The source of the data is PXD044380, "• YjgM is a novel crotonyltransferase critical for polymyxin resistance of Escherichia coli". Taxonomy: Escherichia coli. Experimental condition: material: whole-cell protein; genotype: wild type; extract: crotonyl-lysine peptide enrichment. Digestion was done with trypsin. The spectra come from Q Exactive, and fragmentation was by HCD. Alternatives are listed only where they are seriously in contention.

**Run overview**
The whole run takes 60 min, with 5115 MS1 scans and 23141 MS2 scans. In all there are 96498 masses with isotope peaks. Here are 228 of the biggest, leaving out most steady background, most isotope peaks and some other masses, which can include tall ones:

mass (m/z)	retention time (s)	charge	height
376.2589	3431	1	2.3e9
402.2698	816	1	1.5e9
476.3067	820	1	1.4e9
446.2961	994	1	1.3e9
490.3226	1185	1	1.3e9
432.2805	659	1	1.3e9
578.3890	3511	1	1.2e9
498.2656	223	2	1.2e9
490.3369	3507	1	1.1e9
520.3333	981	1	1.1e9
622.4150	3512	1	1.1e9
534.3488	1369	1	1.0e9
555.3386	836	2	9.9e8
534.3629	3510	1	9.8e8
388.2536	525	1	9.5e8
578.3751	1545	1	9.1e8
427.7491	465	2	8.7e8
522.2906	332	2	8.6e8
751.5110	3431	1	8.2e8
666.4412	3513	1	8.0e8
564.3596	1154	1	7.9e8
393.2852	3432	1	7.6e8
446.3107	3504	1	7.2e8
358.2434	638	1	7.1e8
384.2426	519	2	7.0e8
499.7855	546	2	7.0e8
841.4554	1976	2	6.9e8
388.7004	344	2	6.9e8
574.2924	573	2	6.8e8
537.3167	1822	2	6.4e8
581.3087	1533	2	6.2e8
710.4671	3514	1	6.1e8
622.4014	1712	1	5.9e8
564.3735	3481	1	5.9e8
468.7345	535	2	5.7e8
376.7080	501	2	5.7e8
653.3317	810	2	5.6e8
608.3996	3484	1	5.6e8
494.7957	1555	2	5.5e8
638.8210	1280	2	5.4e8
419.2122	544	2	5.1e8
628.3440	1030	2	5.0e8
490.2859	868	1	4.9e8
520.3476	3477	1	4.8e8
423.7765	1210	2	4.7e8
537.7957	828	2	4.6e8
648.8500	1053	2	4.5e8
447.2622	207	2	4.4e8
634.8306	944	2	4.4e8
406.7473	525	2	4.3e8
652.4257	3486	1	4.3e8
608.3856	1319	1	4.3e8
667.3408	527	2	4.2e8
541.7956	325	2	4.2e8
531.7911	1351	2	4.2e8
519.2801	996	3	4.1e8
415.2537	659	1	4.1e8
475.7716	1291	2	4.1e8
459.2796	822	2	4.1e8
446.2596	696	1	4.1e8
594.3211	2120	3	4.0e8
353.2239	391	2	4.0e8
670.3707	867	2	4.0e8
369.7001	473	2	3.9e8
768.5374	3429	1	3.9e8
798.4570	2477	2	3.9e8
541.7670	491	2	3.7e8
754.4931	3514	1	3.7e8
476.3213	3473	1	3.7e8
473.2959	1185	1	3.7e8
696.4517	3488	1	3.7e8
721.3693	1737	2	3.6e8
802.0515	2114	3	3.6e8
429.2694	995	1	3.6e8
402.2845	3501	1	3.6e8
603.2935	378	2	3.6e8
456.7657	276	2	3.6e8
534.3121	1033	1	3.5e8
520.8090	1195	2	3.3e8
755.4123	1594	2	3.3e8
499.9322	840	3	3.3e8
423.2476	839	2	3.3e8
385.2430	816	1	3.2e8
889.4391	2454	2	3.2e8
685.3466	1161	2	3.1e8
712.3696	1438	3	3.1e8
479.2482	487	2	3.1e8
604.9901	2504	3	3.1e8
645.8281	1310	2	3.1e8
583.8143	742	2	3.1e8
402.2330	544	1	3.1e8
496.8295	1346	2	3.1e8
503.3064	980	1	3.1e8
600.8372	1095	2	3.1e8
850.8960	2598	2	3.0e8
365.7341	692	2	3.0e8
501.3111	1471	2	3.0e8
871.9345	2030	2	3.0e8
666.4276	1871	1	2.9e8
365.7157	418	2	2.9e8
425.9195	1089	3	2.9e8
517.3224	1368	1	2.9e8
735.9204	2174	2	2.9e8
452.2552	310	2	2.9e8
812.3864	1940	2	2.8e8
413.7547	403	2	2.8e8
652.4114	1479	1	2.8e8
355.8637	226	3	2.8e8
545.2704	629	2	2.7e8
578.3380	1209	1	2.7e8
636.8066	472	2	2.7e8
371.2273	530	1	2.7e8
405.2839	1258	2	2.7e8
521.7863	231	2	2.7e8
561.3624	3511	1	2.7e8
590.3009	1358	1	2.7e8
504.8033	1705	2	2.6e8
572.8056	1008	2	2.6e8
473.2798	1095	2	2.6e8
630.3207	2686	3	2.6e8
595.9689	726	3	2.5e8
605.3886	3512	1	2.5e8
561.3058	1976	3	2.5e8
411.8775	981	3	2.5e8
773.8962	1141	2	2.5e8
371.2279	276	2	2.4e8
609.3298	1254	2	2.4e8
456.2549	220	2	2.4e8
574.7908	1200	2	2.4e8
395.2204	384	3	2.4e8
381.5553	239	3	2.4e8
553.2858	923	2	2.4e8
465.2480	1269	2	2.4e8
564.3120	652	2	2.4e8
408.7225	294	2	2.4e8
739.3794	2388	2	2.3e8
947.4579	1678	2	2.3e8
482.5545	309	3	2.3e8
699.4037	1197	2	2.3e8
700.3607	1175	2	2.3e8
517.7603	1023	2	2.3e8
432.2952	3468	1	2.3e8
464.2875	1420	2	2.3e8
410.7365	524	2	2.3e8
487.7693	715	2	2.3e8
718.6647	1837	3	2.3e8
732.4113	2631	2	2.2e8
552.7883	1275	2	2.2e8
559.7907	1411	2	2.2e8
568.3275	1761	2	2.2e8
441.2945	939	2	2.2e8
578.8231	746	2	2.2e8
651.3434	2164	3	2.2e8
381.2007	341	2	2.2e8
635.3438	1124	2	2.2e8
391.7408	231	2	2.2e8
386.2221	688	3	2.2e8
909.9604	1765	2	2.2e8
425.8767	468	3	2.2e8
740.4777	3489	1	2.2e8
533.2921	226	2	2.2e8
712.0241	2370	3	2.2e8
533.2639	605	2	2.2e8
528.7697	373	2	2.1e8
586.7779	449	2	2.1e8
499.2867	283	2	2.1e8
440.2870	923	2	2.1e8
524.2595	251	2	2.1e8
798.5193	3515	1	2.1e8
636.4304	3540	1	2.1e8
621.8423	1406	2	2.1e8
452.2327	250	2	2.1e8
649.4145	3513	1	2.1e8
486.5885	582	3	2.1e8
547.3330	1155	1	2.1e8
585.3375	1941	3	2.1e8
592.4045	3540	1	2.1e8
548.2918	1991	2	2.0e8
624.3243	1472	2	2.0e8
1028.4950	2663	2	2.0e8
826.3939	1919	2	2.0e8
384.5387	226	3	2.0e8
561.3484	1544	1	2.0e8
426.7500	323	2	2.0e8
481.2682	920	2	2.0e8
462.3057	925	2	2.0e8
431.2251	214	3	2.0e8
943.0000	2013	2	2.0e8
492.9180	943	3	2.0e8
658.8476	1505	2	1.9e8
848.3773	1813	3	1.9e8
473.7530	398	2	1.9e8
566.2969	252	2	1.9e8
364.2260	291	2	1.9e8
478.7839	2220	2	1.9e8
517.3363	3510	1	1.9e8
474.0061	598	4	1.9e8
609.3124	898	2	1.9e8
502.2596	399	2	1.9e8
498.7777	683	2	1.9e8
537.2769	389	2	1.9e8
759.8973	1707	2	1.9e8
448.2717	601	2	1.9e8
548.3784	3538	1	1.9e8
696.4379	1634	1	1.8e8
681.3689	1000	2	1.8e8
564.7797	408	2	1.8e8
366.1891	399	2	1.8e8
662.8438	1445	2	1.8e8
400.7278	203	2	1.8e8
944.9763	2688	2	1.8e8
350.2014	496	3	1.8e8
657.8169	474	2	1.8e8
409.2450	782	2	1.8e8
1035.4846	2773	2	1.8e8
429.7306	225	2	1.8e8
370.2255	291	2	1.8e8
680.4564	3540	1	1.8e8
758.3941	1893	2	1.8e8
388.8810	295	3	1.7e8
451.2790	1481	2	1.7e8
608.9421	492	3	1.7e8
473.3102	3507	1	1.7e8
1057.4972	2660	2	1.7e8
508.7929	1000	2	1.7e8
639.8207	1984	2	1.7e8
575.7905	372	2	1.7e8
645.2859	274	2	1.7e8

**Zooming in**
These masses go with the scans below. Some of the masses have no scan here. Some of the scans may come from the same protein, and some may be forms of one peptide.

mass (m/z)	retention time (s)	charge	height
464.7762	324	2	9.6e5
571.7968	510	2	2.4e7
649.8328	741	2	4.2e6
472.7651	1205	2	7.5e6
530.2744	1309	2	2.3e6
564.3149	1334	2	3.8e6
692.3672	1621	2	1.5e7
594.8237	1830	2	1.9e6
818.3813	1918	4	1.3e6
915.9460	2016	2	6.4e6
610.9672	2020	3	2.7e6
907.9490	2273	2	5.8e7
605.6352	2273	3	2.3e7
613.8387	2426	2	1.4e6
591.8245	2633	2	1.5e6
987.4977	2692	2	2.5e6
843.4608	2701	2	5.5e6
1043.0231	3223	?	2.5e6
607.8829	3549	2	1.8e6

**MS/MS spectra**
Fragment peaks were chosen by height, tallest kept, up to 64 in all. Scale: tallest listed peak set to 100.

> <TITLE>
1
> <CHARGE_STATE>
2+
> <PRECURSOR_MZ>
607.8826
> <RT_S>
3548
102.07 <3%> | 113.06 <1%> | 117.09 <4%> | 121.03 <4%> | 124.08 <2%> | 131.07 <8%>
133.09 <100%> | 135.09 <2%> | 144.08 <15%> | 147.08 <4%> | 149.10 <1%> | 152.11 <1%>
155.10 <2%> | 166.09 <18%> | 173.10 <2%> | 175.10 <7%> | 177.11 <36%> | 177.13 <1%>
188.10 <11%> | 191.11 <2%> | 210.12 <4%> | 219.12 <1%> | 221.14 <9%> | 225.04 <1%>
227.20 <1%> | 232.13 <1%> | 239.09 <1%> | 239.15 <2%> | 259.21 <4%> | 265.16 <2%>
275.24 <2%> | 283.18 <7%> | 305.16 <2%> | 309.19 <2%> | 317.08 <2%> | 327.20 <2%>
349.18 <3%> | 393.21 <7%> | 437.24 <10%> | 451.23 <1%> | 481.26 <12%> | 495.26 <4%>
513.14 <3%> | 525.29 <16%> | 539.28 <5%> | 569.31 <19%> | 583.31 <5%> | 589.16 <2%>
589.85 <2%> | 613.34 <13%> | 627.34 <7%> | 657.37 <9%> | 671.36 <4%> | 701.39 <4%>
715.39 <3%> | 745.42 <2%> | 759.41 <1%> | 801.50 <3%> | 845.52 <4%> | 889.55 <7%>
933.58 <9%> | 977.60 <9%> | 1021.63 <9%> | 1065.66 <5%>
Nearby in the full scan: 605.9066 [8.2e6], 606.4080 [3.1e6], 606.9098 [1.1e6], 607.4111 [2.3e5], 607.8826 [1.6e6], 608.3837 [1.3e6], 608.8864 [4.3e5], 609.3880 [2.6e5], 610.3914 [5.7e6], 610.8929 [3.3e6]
Marked peaks: none made
Top hit: no confident match

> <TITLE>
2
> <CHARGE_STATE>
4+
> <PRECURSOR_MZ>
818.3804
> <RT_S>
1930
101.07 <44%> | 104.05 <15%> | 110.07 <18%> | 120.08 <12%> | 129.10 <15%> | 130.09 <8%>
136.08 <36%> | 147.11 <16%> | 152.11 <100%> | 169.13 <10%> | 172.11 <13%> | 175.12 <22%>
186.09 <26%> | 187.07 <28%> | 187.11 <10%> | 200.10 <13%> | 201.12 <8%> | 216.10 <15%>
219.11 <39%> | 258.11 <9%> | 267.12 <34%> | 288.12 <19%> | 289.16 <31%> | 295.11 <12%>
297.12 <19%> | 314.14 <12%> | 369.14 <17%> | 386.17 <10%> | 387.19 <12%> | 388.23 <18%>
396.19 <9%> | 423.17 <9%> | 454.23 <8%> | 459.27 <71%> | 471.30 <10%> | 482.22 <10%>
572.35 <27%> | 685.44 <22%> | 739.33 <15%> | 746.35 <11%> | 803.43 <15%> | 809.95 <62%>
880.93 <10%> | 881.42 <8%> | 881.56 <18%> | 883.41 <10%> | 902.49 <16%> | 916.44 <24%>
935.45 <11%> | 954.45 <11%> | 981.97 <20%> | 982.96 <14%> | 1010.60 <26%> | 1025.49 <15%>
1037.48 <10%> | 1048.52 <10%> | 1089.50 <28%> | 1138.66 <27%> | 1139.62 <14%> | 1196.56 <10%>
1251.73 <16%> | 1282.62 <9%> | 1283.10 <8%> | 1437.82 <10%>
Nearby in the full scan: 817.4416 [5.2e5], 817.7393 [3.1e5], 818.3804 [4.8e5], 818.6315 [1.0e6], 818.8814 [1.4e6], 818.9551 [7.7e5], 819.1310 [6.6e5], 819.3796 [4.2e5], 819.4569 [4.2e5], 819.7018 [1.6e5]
Marked peaks: 147.11 y1, 471.30 y4, 746.35 y6, 883.41 y7, 954.45 y8, 1025.49 y9, 880.93 y15++, 916.44 y16++, 981.97 y17++, 1089.50 y19++, 1196.56 y21++, 1282.62 y23++, 295.11 b2, 423.17 b3, 129.10 y1-H2O, 130.09 y1-NH3, 187.11 y2-NH3, 1037.48 y18-NH3++, 267.12 a2, 288.12 int(TAD), 314.14 int(QGQ), 387.19 int(VTAD), 101.07 imm Q, 104.05 imm M, 110.07 imm H, 136.08 imm Y
Top hit: YMQGQVTADVSQMAEDQHLLAAHC[Carbamidomethyl]DAK[Crotonyl]GK
ID confidence: 99%
Other candidates: none in contention

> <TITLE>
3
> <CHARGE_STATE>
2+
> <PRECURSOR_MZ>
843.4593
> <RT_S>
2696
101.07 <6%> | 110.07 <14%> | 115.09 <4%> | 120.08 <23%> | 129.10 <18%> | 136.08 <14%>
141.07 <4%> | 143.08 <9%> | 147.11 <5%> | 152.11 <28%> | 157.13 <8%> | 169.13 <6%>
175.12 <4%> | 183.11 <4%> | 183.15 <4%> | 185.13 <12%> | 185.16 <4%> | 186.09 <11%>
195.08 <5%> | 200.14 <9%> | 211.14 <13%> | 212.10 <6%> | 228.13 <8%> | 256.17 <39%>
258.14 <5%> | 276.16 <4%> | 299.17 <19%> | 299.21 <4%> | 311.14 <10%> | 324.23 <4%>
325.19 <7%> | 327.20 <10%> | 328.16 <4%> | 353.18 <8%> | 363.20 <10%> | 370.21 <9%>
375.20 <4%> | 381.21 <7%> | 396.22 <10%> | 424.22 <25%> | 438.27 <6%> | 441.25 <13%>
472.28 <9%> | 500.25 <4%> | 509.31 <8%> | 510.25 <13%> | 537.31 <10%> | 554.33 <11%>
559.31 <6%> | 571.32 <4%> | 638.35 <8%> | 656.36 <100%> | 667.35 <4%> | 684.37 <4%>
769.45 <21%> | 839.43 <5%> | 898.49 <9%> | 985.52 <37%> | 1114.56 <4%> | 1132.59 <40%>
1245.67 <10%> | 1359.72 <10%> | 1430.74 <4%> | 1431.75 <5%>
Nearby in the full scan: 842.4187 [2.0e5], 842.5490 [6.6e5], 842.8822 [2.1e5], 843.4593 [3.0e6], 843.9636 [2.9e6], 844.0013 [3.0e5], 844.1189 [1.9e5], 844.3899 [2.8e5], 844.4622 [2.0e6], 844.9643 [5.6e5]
Marked peaks: 147.11 y1, 276.16 y2, 472.28 y3, 559.31 y4, 656.36 y5, 769.45 y6, 898.49 y7, 985.52 y8, 1132.59 y9, 1245.67 y10, 1359.72 y11, 143.08 b2, 256.17 b3, 327.20 b4, 441.25 b5, 554.33 b6, 129.10 y1-H2O, 258.14 y2-H2O, 638.35 y5-H2O, 424.22 b5-NH3, 537.31 b6-NH3, 684.37 b7-NH3, 115.09 a2, 299.21 a4, 157.13 int(AL-CO), 183.15 int(LP-CO), 185.13 int(AL), 186.09 int(AN), 200.14 int(NL-CO), 211.14 int(LP), 228.13 int(NL), 299.17 int(LAN), 363.20 int(PSK[Crotonyl]-H2O), 370.21 int(ALAN), 375.20 int(NLF), 381.21 int(PSK[Crotonyl]), 510.25 int(PSK[Crotonyl]E), 120.08 imm F
Top hit: AALANLFSELPSK[Crotonyl]EK
ID confidence: 70%
Other candidates: AALANIFSELPSK[Crotonyl]EK, 25%
Mass alone cannot separate the I and L versions.

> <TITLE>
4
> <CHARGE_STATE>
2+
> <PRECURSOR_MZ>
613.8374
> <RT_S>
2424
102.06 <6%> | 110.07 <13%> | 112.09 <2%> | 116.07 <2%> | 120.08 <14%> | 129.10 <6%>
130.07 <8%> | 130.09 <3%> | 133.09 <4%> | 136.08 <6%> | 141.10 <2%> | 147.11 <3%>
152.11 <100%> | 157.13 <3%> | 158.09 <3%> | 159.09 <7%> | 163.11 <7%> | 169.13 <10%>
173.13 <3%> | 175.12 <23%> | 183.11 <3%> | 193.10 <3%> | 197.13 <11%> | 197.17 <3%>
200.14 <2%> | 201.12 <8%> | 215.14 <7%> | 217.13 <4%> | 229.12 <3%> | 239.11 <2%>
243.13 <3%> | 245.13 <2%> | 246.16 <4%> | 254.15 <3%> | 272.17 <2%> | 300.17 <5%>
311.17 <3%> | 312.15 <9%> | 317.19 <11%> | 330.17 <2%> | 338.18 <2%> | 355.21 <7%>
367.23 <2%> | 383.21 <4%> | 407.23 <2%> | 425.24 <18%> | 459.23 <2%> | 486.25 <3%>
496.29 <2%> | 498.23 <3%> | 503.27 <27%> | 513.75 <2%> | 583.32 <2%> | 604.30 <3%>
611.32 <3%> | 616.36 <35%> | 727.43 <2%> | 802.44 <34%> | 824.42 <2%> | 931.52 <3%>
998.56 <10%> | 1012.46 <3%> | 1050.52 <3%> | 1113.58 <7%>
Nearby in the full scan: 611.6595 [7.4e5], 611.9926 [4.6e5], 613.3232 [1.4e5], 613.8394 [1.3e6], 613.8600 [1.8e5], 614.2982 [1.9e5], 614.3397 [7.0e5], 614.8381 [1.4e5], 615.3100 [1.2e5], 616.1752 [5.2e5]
Marked peaks: 175.12 y1, 246.16 y2, 317.19 y3, 503.27 y4, 616.36 y5, 802.44 y6, 998.56 y7, 1113.58 y8, 229.12 b2, 425.24 b3, 611.32 b4, 158.09 y1-NH3, 300.17 y3-NH3, 486.25 y4-NH3, 407.23 b3-H2O, 201.12 a2, 312.15 int(DK[Crotonyl]), 355.21 int(K[Crotonyl]W-CO), 383.21 int(K[Crotonyl]W), 496.29 int(K[Crotonyl]WL), 498.23 int(DK[Crotonyl]W), 112.09 imm R-NH3, 159.09 imm W
Top hit: LDK[Crotonyl]WLWAAR
ID confidence: 99%
Other candidates: none in contention

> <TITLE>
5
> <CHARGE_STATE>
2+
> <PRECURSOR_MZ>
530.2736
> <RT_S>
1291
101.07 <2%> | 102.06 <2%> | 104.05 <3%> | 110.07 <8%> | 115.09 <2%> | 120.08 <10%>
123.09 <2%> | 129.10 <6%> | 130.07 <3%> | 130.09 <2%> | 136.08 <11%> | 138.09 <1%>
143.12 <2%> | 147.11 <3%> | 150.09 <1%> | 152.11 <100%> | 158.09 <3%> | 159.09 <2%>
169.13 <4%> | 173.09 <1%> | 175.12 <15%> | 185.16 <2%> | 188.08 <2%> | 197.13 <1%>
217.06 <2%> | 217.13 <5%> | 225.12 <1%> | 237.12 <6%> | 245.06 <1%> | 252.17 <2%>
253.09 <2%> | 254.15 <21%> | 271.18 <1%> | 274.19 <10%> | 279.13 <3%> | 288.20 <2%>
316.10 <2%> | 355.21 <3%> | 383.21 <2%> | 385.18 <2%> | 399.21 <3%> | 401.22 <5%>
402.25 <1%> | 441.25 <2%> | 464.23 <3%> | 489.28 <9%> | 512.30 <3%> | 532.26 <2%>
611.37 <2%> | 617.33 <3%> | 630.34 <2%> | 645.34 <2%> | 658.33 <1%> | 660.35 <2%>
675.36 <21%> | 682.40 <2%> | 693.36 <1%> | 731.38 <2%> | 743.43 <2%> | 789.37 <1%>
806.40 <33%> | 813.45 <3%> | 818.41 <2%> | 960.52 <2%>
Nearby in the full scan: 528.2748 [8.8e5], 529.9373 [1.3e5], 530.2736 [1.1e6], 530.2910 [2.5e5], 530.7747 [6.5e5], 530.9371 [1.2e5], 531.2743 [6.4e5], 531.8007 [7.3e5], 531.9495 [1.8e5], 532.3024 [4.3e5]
Marked peaks: 175.12 y1, 288.20 y2, 402.25 y3, 489.28 y4, 675.36 y5, 806.40 y6, 254.15 b2, 158.09 y1-NH3, 271.18 y2-NH3, 658.33 y5-NH3, 789.37 y6-NH3, 237.12 b2-NH3, 104.05 imm M, 159.09 imm W
Top hit: GK[Crotonyl]MWSNLR
ID confidence: 99%
Other candidates: none in contention

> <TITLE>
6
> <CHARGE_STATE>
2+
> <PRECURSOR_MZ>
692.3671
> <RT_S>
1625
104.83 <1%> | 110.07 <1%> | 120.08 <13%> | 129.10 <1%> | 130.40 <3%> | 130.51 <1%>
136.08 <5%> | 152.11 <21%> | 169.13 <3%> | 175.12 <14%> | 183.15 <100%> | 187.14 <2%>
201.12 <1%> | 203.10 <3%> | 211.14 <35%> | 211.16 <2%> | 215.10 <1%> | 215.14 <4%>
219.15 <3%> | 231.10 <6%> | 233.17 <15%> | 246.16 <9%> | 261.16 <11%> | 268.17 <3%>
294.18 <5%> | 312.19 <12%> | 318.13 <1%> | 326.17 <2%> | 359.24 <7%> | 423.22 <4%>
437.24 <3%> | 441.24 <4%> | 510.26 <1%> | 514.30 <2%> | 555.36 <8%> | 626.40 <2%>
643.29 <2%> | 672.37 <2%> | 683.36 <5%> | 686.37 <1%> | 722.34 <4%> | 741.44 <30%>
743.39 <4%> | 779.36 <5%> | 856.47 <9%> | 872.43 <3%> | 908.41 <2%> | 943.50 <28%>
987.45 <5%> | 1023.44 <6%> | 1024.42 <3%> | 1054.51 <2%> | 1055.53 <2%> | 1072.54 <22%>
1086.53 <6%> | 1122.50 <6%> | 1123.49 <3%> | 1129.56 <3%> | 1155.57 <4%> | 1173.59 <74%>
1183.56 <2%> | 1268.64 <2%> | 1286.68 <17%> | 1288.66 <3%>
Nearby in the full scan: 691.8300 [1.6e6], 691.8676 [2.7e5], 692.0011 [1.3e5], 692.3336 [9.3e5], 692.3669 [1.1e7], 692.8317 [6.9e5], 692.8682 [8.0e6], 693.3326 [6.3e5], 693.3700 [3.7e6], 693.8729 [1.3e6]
Marked peaks: 175.12 y1, 246.16 y2, 359.24 y3, 555.36 y4, 741.44 y5, 856.47 y6, 943.50 y7, 1072.54 y8, 1173.59 y9, 1286.68 y10, 211.14 b2, 312.19 b3, 441.24 b4, 643.29 b6, 1155.57 y9-H2O, 294.18 b3-H2O, 423.22 b4-H2O, 510.26 b5-H2O, 183.15 a2, 683.36 prec-H2O++, 187.14 int(LT-CO), 203.10 int(TE-CO), 215.14 int(LT), 231.10 int(TE), 318.13 int(TES)
Top hit: PLTESDWK[Crotonyl]IAR
ID confidence: 90%
Other candidates: none in contention

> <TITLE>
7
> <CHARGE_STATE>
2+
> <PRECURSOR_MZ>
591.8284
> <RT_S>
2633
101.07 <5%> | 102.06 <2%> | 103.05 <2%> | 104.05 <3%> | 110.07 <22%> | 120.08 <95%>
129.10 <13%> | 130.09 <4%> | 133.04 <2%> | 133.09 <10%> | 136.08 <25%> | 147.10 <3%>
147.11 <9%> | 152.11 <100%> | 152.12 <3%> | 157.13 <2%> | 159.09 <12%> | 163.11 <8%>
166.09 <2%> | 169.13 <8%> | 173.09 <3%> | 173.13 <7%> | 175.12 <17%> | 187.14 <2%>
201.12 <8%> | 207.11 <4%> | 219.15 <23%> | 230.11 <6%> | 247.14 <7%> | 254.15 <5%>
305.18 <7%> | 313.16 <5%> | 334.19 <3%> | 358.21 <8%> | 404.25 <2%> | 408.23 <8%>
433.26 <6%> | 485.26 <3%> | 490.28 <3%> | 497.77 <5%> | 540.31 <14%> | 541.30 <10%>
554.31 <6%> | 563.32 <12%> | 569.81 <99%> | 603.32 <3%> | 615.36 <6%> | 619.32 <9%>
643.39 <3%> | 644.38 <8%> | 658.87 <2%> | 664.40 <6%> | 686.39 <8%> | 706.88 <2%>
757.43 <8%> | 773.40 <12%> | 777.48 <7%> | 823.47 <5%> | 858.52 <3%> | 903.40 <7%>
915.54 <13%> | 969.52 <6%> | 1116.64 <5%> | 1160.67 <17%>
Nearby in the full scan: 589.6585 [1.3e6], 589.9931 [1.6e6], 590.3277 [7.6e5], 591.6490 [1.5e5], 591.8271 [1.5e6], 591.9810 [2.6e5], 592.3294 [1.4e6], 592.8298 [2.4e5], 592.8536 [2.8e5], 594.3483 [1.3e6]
Marked peaks: none made
Top hit: no peptide assigned

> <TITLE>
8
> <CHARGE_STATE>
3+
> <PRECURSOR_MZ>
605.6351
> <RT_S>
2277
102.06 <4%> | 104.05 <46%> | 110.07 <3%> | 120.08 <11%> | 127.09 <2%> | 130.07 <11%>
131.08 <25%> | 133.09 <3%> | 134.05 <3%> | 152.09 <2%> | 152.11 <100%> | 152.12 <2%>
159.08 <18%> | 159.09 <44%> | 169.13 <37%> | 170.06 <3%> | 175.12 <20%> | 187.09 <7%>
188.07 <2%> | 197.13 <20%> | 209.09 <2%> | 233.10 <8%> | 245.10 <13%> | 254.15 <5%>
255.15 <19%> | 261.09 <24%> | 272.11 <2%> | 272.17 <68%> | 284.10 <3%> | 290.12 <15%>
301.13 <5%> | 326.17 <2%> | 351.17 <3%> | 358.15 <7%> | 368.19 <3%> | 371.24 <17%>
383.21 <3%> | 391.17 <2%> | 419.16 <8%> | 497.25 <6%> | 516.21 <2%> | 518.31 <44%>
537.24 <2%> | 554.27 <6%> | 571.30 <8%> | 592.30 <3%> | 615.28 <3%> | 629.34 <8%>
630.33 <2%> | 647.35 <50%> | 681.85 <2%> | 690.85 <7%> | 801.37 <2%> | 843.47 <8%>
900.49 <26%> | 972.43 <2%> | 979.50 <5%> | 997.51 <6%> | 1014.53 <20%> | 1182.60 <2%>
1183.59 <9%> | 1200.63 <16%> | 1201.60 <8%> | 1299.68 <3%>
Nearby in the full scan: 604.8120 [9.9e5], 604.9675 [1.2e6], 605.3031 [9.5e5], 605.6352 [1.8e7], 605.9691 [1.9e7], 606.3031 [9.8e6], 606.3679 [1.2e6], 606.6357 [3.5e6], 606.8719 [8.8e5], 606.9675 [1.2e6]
Marked peaks: 175.12 y1, 272.17 y2, 371.24 y3, 518.31 y4, 647.35 y5, 843.47 y6, 900.49 y7, 1014.53 y8, 1200.63 y9, 1299.68 y10, 159.08 b2, 290.12 b3, 419.16 b4, 516.21 b5, 615.28 b6, 801.37 b7, 972.43 b9, 255.15 y2-NH3, 629.34 y5-H2O, 997.51 y8-NH3, 1182.60 y9-H2O, 1183.59 y9-NH3, 592.30 y9-NH3++, 272.11 b3-H2O, 131.08 a2, 169.13 int(PV-CO), 197.13 int(PV), 233.10 int(ME-CO), 254.15 int(GK[Crotonyl]), 261.09 int(ME), 301.13 int(WN), 326.17 int(K[Crotonyl]E), 368.19 int(NGK[Crotonyl]), 383.21 int(PVW), 497.25 int(PVWN), 554.27 int(WNGK[Crotonyl]), 102.06 imm E, 104.05 imm M, 120.08 imm F, 159.09 imm W
Top hit: SAMEPVWNGK[Crotonyl]EFVPR
ID confidence: 99%
Other candidates: none in contention

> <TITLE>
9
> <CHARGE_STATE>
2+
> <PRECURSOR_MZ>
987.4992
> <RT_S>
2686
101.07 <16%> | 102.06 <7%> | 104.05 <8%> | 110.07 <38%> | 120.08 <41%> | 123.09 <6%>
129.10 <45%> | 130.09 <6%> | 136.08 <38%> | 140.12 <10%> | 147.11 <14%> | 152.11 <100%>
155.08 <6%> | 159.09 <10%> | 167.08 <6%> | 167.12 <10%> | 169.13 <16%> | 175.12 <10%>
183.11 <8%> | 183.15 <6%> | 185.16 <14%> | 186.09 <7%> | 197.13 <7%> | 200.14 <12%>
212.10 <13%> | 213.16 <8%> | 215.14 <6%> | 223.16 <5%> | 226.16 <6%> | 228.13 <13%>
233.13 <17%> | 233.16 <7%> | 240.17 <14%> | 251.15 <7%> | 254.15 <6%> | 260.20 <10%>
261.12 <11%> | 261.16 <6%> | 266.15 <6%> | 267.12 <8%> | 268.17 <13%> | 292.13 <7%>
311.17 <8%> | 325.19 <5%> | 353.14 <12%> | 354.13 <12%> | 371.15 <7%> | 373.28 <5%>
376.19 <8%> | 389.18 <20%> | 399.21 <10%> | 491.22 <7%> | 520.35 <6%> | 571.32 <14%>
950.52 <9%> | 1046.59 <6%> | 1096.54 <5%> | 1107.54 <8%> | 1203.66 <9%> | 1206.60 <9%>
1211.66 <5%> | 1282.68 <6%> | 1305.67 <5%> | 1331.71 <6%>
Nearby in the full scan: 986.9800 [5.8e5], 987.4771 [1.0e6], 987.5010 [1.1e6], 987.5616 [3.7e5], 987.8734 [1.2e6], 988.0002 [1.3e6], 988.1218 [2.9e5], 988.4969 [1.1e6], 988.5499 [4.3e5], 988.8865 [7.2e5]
Marked peaks: none made
Top hit: unknown

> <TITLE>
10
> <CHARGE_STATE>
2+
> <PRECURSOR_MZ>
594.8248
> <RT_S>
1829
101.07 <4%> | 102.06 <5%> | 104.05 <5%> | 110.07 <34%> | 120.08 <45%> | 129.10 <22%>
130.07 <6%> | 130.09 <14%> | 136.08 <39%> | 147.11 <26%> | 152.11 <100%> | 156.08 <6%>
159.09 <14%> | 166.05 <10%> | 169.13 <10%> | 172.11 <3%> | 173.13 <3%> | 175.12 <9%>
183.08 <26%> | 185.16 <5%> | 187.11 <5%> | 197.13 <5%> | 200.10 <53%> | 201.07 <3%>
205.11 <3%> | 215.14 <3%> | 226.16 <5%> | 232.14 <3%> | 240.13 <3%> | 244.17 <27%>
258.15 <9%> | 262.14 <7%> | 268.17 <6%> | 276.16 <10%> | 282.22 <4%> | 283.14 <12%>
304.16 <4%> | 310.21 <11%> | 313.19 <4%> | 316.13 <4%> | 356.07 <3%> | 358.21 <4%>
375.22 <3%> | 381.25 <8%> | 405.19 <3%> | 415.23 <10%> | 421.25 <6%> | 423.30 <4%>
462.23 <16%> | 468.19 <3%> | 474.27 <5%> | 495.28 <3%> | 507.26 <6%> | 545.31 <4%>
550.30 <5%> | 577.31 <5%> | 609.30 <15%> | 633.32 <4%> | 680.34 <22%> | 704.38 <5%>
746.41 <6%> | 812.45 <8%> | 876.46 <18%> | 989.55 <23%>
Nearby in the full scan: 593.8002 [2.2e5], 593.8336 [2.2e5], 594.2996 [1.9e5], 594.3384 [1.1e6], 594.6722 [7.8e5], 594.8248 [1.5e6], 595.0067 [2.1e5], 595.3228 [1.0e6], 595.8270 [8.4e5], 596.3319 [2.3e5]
Marked peaks: 147.11 y1, 276.16 y2, 462.23 y3, 609.30 y4, 680.34 y5, 876.46 y6, 989.55 y7, 495.28 y7++, 200.10 b2, 313.19 b3, 129.10 y1-H2O, 130.09 y1-NH3, 258.15 y2-H2O, 550.30 y8-H2O++, 183.08 b2-NH3, 172.11 a2, 268.17 int(K[Crotonyl]A), 282.22 int(LK[Crotonyl]-CO), 310.21 int(LK[Crotonyl]), 316.13 int(WE), 381.25 int(LK[Crotonyl]A), 405.19 int(AFW), 415.23 int(K[Crotonyl]AF), 101.07 imm Q, 102.06 imm E, 120.08 imm F, 159.09 imm W
Top hit: AQLK[Crotonyl]AFWEK
ID confidence: 99%
Other candidates: none in contention

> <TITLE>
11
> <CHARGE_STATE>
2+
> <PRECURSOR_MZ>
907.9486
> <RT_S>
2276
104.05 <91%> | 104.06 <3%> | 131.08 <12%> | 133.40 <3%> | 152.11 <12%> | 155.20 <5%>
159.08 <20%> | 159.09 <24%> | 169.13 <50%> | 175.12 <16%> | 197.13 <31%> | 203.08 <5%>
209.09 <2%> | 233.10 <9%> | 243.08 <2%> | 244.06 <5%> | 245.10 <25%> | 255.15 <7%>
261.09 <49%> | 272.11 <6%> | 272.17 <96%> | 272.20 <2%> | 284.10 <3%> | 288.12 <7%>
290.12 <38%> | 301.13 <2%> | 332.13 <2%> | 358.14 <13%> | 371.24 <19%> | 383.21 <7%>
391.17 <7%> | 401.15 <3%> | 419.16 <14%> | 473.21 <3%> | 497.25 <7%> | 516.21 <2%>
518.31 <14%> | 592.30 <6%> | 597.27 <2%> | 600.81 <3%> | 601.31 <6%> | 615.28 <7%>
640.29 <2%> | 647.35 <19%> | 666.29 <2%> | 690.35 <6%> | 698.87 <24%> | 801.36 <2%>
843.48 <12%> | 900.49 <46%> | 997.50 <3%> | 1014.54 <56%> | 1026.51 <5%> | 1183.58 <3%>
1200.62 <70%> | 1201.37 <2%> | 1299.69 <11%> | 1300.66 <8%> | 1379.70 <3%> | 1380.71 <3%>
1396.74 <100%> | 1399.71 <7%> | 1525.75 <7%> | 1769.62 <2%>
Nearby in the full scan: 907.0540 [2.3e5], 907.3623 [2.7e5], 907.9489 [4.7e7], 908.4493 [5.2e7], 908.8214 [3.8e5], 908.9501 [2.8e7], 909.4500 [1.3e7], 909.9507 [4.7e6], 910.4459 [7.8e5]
The same neutral mass as scan 8, in a different charge state and at about the same time. Shared peaks include that scan's y2, y3, y4, y5, y7, y8, y9 and y10.
Marked peaks: 175.12 y1, 272.17 y2, 371.24 y3, 518.31 y4, 647.35 y5, 900.49 y7, 1014.54 y8, 1200.62 y9, 600.81 y9++, 1299.69 y10, 1396.74 y11, 698.87 y11++, 159.08 b2, 290.12 b3, 419.16 b4, 516.21 b5, 615.28 b6, 801.36 b7, 255.15 y2-NH3, 997.50 y8-NH3, 1183.58 y9-NH3, 592.30 y9-NH3++, 1379.70 y11-NH3, 690.35 y11-NH3++, 272.11 b3-H2O, 401.15 b4-H2O, 597.27 b6-H2O, 640.29 b11-H2O++, 131.08 a2, 391.17 a4, 169.13 int(PV-CO), 197.13 int(PV), 203.08 int(AM), 233.10 int(ME-CO), 243.08 int(ME-H2O), 261.09 int(ME), 301.13 int(WN), 332.13 int(AME), 358.14 int(MEP), 383.21 int(PVW), 497.25 int(PVWN), 104.05 imm M, 159.09 imm W, 1380.71 y11-NH3 M+1
Top hit: SAMEPVWNGK[Crotonyl]EFVPR
ID confidence: 99%
Other candidates: none in contention

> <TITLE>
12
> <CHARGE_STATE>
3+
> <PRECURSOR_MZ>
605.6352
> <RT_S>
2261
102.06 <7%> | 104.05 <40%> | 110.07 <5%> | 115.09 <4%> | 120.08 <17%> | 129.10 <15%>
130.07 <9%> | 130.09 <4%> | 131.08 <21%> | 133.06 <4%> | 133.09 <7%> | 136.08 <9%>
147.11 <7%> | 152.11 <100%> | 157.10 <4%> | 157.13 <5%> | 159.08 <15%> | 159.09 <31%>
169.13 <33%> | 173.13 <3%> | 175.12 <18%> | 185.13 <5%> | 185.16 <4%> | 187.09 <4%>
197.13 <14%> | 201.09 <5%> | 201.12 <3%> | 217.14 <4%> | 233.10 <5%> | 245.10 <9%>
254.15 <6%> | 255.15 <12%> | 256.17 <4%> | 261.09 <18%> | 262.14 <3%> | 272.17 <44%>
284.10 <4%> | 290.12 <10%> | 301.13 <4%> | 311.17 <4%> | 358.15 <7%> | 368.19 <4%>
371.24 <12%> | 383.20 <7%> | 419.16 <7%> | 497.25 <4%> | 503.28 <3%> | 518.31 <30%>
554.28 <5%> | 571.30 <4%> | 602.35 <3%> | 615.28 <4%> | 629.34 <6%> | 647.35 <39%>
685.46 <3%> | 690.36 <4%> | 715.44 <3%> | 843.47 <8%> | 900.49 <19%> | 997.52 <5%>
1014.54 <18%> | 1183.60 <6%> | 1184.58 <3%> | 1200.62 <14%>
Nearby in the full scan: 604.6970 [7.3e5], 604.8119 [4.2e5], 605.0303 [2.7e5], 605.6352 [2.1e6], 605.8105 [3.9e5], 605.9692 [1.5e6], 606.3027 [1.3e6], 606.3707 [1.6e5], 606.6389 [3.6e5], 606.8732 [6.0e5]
Same precursor as scan 8 and at about the same time. The peaks in common include scan 8's y2, y3, y4, y5, y6, y7, y8 and y9.
Marked peaks: 175.12 y1, 272.17 y2, 371.24 y3, 518.31 y4, 647.35 y5, 843.47 y6, 900.49 y7, 1014.54 y8, 1200.62 y9, 159.08 b2, 290.12 b3, 419.16 b4, 615.28 b6, 255.15 y2-NH3, 629.34 y5-H2O, 997.52 y8-NH3, 1183.60 y9-NH3, 690.36 y11-NH3++, 131.08 a2, 169.13 int(PV-CO), 197.13 int(PV), 233.10 int(ME-CO), 254.15 int(GK[Crotonyl]), 261.09 int(ME), 301.13 int(WN), 358.15 int(MEP), 368.19 int(NGK[Crotonyl]), 102.06 imm E, 104.05 imm M, 120.08 imm F, 159.09 imm W
Top hit: SAMEPVWNGK[Crotonyl]EFVPR
ID confidence: 99%
Other candidates: none in contention

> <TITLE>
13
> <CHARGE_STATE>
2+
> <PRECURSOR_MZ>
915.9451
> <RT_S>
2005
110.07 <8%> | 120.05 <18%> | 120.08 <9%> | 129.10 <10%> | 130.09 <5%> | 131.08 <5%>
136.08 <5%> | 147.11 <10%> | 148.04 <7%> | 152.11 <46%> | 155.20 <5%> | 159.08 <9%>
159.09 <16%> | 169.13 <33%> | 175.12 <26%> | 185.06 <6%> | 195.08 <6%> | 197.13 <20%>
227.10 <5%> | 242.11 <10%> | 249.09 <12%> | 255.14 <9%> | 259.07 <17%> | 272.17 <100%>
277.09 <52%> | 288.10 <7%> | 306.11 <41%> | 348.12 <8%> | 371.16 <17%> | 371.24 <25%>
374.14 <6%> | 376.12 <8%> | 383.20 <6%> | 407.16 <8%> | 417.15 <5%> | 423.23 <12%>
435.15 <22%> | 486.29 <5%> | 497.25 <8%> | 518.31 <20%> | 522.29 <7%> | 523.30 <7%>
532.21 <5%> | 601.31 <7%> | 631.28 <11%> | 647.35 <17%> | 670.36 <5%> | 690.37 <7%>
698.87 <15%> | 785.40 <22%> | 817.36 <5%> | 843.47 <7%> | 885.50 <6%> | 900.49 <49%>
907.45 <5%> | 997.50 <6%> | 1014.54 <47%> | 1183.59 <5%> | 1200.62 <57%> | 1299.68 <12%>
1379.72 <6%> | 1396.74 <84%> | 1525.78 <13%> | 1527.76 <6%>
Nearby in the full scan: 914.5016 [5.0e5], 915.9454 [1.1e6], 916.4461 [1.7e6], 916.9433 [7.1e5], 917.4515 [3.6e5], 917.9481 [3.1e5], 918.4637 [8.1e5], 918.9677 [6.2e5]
Against scan 12, this peptide measures about 15.99 Da heavier. Shared peaks include that scan's y2, y3, y4, y5, y6, y7, y8 and y9. Shifted by that mass: scan 12's b3 to 306.11, b4 to 435.15, b6 to 631.28.
Marked peaks: 175.12 y1, 272.17 y2, 371.24 y3, 518.31 y4, 647.35 y5, 843.47 y6, 900.49 y7, 1014.54 y8, 1200.62 y9, 1299.68 y10, 1396.74 y11, 698.87 y11++, 1525.78 y12, 159.08 b2, 306.11 b3, 435.15 b4, 532.21 b5, 631.28 b6, 817.36 b7, 255.14 y2-NH3, 997.50 y8-NH3, 1183.59 y9-NH3, 1379.72 y11-NH3, 690.37 y11-NH3++, 242.11 b3-CH4SO, 288.10 b3-H2O, 371.16 b4-CH4SO, 417.15 b4-H2O, 131.08 a2, 407.16 a4, 169.13 int(PV-CO), 197.13 int(PV), 227.10 int(EP), 249.09 int(M[Oxidation]E-CO), 259.07 int(M[Oxidation]E-H2O), 277.09 int(M[Oxidation]E), 348.12 int(AM[Oxidation]E), 374.14 int(M[Oxidation]EP), 497.25 int(PVWN), 120.08 imm F, 159.09 imm W
Top hit: SAM[Oxidation]EPVWNGK[Crotonyl]EFVPR
ID confidence: 99%
Other candidates: none in contention

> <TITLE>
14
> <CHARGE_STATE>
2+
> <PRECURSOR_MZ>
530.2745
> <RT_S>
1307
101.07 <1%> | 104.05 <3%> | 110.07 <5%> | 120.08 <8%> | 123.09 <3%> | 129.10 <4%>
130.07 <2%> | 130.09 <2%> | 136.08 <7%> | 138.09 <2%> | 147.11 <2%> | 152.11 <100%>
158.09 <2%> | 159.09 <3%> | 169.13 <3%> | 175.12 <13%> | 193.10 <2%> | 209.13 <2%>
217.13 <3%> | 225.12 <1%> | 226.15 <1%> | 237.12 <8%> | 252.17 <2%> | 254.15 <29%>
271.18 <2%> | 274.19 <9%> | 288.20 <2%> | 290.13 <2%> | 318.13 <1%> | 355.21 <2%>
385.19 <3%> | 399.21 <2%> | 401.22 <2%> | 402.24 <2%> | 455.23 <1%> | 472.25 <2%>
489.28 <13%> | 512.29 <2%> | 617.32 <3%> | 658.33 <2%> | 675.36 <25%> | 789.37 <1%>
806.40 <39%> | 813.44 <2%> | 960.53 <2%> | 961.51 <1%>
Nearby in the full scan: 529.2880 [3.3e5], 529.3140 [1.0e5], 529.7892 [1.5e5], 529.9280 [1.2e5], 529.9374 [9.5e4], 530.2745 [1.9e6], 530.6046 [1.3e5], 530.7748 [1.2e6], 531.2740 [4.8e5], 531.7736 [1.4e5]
Same precursor as scan 5 and at about the same time. The peaks in common include that scan's b2, y1, y2, y3, y4, y5 and y6.
Marked peaks: 175.12 y1, 288.20 y2, 402.24 y3, 489.28 y4, 675.36 y5, 806.40 y6, 254.15 b2, 385.19 b3, 158.09 y1-NH3, 271.18 y2-NH3, 472.25 y4-NH3, 658.33 y5-NH3, 789.37 y6-NH3, 237.12 b2-NH3, 226.15 a2, 290.13 int(MW-CO), 318.13 int(MW), 104.05 imm M, 159.09 imm W
Top hit: GK[Crotonyl]MWSNLR
ID confidence: 99%
Other candidates: none in contention

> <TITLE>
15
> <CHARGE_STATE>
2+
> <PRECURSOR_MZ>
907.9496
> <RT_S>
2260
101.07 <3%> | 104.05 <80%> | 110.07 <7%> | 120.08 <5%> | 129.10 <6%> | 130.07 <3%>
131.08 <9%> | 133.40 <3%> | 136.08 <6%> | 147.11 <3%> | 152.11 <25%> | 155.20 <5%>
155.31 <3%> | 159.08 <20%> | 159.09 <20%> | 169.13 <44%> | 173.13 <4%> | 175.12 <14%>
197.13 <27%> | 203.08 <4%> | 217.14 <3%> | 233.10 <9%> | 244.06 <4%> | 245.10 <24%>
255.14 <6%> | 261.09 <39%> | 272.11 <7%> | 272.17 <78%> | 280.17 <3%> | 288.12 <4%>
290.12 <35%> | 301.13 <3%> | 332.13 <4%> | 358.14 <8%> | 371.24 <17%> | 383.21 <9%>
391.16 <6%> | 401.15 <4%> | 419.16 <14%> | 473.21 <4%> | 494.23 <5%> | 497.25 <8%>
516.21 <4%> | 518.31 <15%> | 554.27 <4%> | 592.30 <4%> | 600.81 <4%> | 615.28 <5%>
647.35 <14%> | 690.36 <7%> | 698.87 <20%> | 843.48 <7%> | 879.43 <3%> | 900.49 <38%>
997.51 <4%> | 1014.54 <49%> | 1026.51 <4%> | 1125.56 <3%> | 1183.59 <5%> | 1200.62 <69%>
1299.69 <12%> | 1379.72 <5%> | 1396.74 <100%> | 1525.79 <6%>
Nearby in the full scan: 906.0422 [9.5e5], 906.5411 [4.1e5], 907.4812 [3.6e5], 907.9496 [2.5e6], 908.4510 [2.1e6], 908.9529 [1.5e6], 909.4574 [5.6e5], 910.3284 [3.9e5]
Same neutral mass as scan 12, at another charge and at about the same time. Recurring here: scan 12's y2, y3, y4, y5, y6, y7, y8 and y9.
Marked peaks: 175.12 y1, 272.17 y2, 371.24 y3, 518.31 y4, 647.35 y5, 843.48 y6, 900.49 y7, 1014.54 y8, 1200.62 y9, 600.81 y9++, 1299.69 y10, 1396.74 y11, 698.87 y11++, 1525.79 y12, 159.08 b2, 290.12 b3, 419.16 b4, 516.21 b5, 615.28 b6, 255.14 y2-NH3, 997.51 y8-NH3, 1183.59 y9-NH3, 592.30 y9-NH3++, 1379.72 y11-NH3, 690.36 y11-NH3++, 272.11 b3-H2O, 401.15 b4-H2O, 131.08 a2, 391.16 a4, 169.13 int(PV-CO), 197.13 int(PV), 203.08 int(AM), 233.10 int(ME-CO), 261.09 int(ME), 301.13 int(WN), 332.13 int(AME), 358.14 int(MEP), 383.21 int(PVW), 497.25 int(PVWN), 554.27 int(WNGK[Crotonyl]), 104.05 imm M, 120.08 imm F, 159.09 imm W
Top hit: SAMEPVWNGK[Crotonyl]EFVPR
ID confidence: 99%
Other candidates: none in contention

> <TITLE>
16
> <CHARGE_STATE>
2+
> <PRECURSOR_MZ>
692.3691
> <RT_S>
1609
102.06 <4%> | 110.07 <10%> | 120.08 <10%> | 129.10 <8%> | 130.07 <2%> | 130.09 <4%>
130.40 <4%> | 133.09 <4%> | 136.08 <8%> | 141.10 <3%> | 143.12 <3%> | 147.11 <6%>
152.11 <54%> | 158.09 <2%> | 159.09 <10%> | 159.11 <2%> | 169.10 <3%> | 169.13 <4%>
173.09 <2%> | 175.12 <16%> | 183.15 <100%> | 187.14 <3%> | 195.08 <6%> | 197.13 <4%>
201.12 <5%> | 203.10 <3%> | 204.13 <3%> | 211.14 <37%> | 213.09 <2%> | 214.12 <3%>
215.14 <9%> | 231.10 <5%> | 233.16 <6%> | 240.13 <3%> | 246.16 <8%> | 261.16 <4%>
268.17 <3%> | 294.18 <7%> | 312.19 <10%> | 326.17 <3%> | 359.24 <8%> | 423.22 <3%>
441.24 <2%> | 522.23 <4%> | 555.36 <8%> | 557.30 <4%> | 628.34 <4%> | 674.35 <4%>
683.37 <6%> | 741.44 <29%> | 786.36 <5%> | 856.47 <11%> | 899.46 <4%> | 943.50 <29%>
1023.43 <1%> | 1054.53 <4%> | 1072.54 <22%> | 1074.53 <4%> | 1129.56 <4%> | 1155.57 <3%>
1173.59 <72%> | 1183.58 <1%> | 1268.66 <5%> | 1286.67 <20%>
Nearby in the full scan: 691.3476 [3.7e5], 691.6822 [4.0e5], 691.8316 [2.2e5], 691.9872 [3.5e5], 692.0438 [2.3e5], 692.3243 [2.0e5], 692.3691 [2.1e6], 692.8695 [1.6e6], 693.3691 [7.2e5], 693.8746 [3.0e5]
Same precursor as scan 6 and at about the same time. Recurring here: that scan's y3, y4, y5, y6, y7, y8, y9 and y10.
Marked peaks: 175.12 y1, 246.16 y2, 359.24 y3, 555.36 y4, 741.44 y5, 856.47 y6, 943.50 y7, 1072.54 y8, 1173.59 y9, 1286.67 y10, 211.14 b2, 312.19 b3, 441.24 b4, 158.09 y1-NH3, 1054.53 y8-H2O, 1155.57 y9-H2O, 1268.66 y10-H2O, 294.18 b3-H2O, 423.22 b4-H2O, 183.15 a2, 683.37 prec-H2O++, 187.14 int(LT-CO), 197.13 int(LT-H2O), 203.10 int(TE-CO), 213.09 int(TE-H2O), 215.14 int(LT), 231.10 int(TE), 102.06 imm E, 159.09 imm W
Top hit: PLTESDWK[Crotonyl]IAR
ID confidence: 90%
Other candidates: none in contention

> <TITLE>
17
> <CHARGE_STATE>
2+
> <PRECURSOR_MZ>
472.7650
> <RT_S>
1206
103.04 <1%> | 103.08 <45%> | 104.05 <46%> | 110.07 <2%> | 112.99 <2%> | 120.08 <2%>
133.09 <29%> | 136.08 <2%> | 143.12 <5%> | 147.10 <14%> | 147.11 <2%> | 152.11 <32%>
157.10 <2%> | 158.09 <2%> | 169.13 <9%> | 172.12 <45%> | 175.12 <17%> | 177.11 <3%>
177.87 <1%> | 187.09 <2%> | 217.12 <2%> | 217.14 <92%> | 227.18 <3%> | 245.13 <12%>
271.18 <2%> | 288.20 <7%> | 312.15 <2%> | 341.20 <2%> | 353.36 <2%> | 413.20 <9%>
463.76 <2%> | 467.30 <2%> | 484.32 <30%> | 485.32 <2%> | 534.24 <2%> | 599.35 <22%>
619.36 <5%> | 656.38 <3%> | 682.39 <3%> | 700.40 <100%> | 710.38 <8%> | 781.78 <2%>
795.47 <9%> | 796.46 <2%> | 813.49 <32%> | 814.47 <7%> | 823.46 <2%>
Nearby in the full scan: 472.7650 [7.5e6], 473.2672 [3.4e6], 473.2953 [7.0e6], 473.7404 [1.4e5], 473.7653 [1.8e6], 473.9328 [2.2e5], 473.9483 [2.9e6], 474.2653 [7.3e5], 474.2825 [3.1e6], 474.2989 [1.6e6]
Marked peaks: 175.12 y1, 288.20 y2, 484.32 y3, 599.35 y4, 700.40 y5, 813.49 y6, 245.13 b2, 158.09 y1-NH3, 271.18 y2-NH3, 467.30 y3-NH3, 682.39 y5-H2O, 795.47 y6-H2O, 796.46 y6-NH3, 217.14 a2, 463.76 prec-H2O++, 312.15 int(DK[Crotonyl]), 413.20 int(TDK[Crotonyl]), 104.05 imm M
Top hit: MLTDK[Crotonyl]LR
ID confidence: 90%
Other candidates: none in contention

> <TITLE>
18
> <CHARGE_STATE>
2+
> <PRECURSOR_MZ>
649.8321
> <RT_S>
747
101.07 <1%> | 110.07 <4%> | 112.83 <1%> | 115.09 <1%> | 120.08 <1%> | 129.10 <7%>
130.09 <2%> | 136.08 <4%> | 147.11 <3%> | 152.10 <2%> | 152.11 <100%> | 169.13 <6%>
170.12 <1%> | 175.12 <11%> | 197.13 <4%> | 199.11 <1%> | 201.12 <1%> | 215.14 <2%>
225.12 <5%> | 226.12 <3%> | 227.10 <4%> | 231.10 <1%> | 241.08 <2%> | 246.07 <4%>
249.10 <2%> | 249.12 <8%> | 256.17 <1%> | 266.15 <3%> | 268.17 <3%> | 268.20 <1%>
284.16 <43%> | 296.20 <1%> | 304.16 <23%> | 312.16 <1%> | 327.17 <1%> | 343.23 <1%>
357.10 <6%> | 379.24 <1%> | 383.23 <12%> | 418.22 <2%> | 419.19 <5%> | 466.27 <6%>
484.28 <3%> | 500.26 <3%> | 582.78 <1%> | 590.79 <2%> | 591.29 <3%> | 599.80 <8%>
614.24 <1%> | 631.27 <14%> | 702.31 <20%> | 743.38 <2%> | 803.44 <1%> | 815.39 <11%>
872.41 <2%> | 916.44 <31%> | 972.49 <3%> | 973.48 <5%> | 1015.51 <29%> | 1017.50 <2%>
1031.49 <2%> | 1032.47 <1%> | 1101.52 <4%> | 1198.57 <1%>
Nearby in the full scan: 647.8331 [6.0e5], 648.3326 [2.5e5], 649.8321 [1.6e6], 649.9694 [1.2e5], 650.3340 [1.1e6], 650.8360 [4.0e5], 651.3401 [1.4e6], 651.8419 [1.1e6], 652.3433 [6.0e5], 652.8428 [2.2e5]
Marked peaks: 175.12 y1, 304.16 y2, 419.19 y3, 631.27 y5, 702.31 y6, 815.39 y7, 916.44 y8, 1015.51 y9, 284.16 b2, 383.23 b3, 484.28 b4, 614.24 y5-NH3, 266.15 b2-H2O, 466.27 b4-H2O, 256.17 a2, 197.13 int(TI-H2O), 201.12 int(VT), 215.14 int(TI), 268.20 int(K[Crotonyl]V-CO), 296.20 int(K[Crotonyl]V)
Top hit: SK[Crotonyl]VTIAPDDER
ID confidence: 90%
Other candidates: none in contention

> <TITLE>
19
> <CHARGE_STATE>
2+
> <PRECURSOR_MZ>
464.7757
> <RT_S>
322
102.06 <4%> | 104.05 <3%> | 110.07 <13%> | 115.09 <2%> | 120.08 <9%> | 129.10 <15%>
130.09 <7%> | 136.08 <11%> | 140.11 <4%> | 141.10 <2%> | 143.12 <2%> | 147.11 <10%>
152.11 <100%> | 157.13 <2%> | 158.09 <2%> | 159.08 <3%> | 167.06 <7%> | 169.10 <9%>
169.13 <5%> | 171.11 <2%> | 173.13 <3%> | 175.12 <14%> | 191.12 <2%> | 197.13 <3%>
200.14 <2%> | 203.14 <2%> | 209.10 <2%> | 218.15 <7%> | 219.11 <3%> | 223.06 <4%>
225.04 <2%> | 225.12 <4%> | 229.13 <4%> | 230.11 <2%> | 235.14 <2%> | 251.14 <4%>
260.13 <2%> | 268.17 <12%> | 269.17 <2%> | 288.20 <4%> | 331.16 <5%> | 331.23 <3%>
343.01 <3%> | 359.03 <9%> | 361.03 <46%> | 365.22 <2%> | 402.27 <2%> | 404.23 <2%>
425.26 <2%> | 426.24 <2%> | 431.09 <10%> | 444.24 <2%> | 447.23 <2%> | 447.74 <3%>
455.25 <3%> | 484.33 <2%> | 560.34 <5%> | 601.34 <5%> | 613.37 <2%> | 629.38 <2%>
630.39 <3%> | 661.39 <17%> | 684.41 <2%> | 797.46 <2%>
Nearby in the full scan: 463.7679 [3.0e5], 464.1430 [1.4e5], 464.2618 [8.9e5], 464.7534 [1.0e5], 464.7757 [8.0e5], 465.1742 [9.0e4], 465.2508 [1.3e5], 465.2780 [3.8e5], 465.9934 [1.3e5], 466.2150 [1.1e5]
Marked peaks: none made
Top hit: unknown

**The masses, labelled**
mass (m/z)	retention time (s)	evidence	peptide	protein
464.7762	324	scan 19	not assigned	-
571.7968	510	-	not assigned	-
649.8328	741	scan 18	SK[Crotonyl]VTIAPDDER	ygfZ
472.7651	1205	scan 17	MLTDK[Crotonyl]LR	ygfZ
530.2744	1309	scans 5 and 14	GK[Crotonyl]MWSNLR	ygfZ
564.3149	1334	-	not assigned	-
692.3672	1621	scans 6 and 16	PLTESDWK[Crotonyl]IAR	gshB
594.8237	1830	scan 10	AQLK[Crotonyl]AFWEK	gshB
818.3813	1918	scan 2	YMQGQVTADVSQMAEDQHLLAAHC[Carbamidomethyl]DAK[Crotonyl]GK	ygfZ
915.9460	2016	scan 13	SAM[Oxidation]EPVWNGK[Crotonyl]EFVPR	aceF
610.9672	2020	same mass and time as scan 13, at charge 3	SAM[Oxidation]EPVWNGK[Crotonyl]EFVPR	aceF
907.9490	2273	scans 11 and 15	SAMEPVWNGK[Crotonyl]EFVPR	aceF
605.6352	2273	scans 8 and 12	SAMEPVWNGK[Crotonyl]EFVPR	aceF
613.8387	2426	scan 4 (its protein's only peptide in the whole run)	LDK[Crotonyl]WLWAAR	hslR (rests on one peptide)
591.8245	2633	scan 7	not assigned	-
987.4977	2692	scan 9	not assigned	-
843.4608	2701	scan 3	AALANLFSELPSK[Crotonyl]EK (I or L uncertain)	ygfZ
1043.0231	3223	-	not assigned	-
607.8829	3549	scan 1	not assigned	-

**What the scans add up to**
- Scans 2, 3, 5, 14, 17 and 18: 5 peptides of tRNA-modifying protein YgfZ (ygfZ, P0ADE8). These scans cover residues 40-74, 105-115, 127-141 and 172-178 of its 326 residues.
- Scans 6, 10 and 16: 2 peptides of Glutathione synthetase (gshB, P58578). These scans cover residues 145-153 and 246-256 of its 315 residues.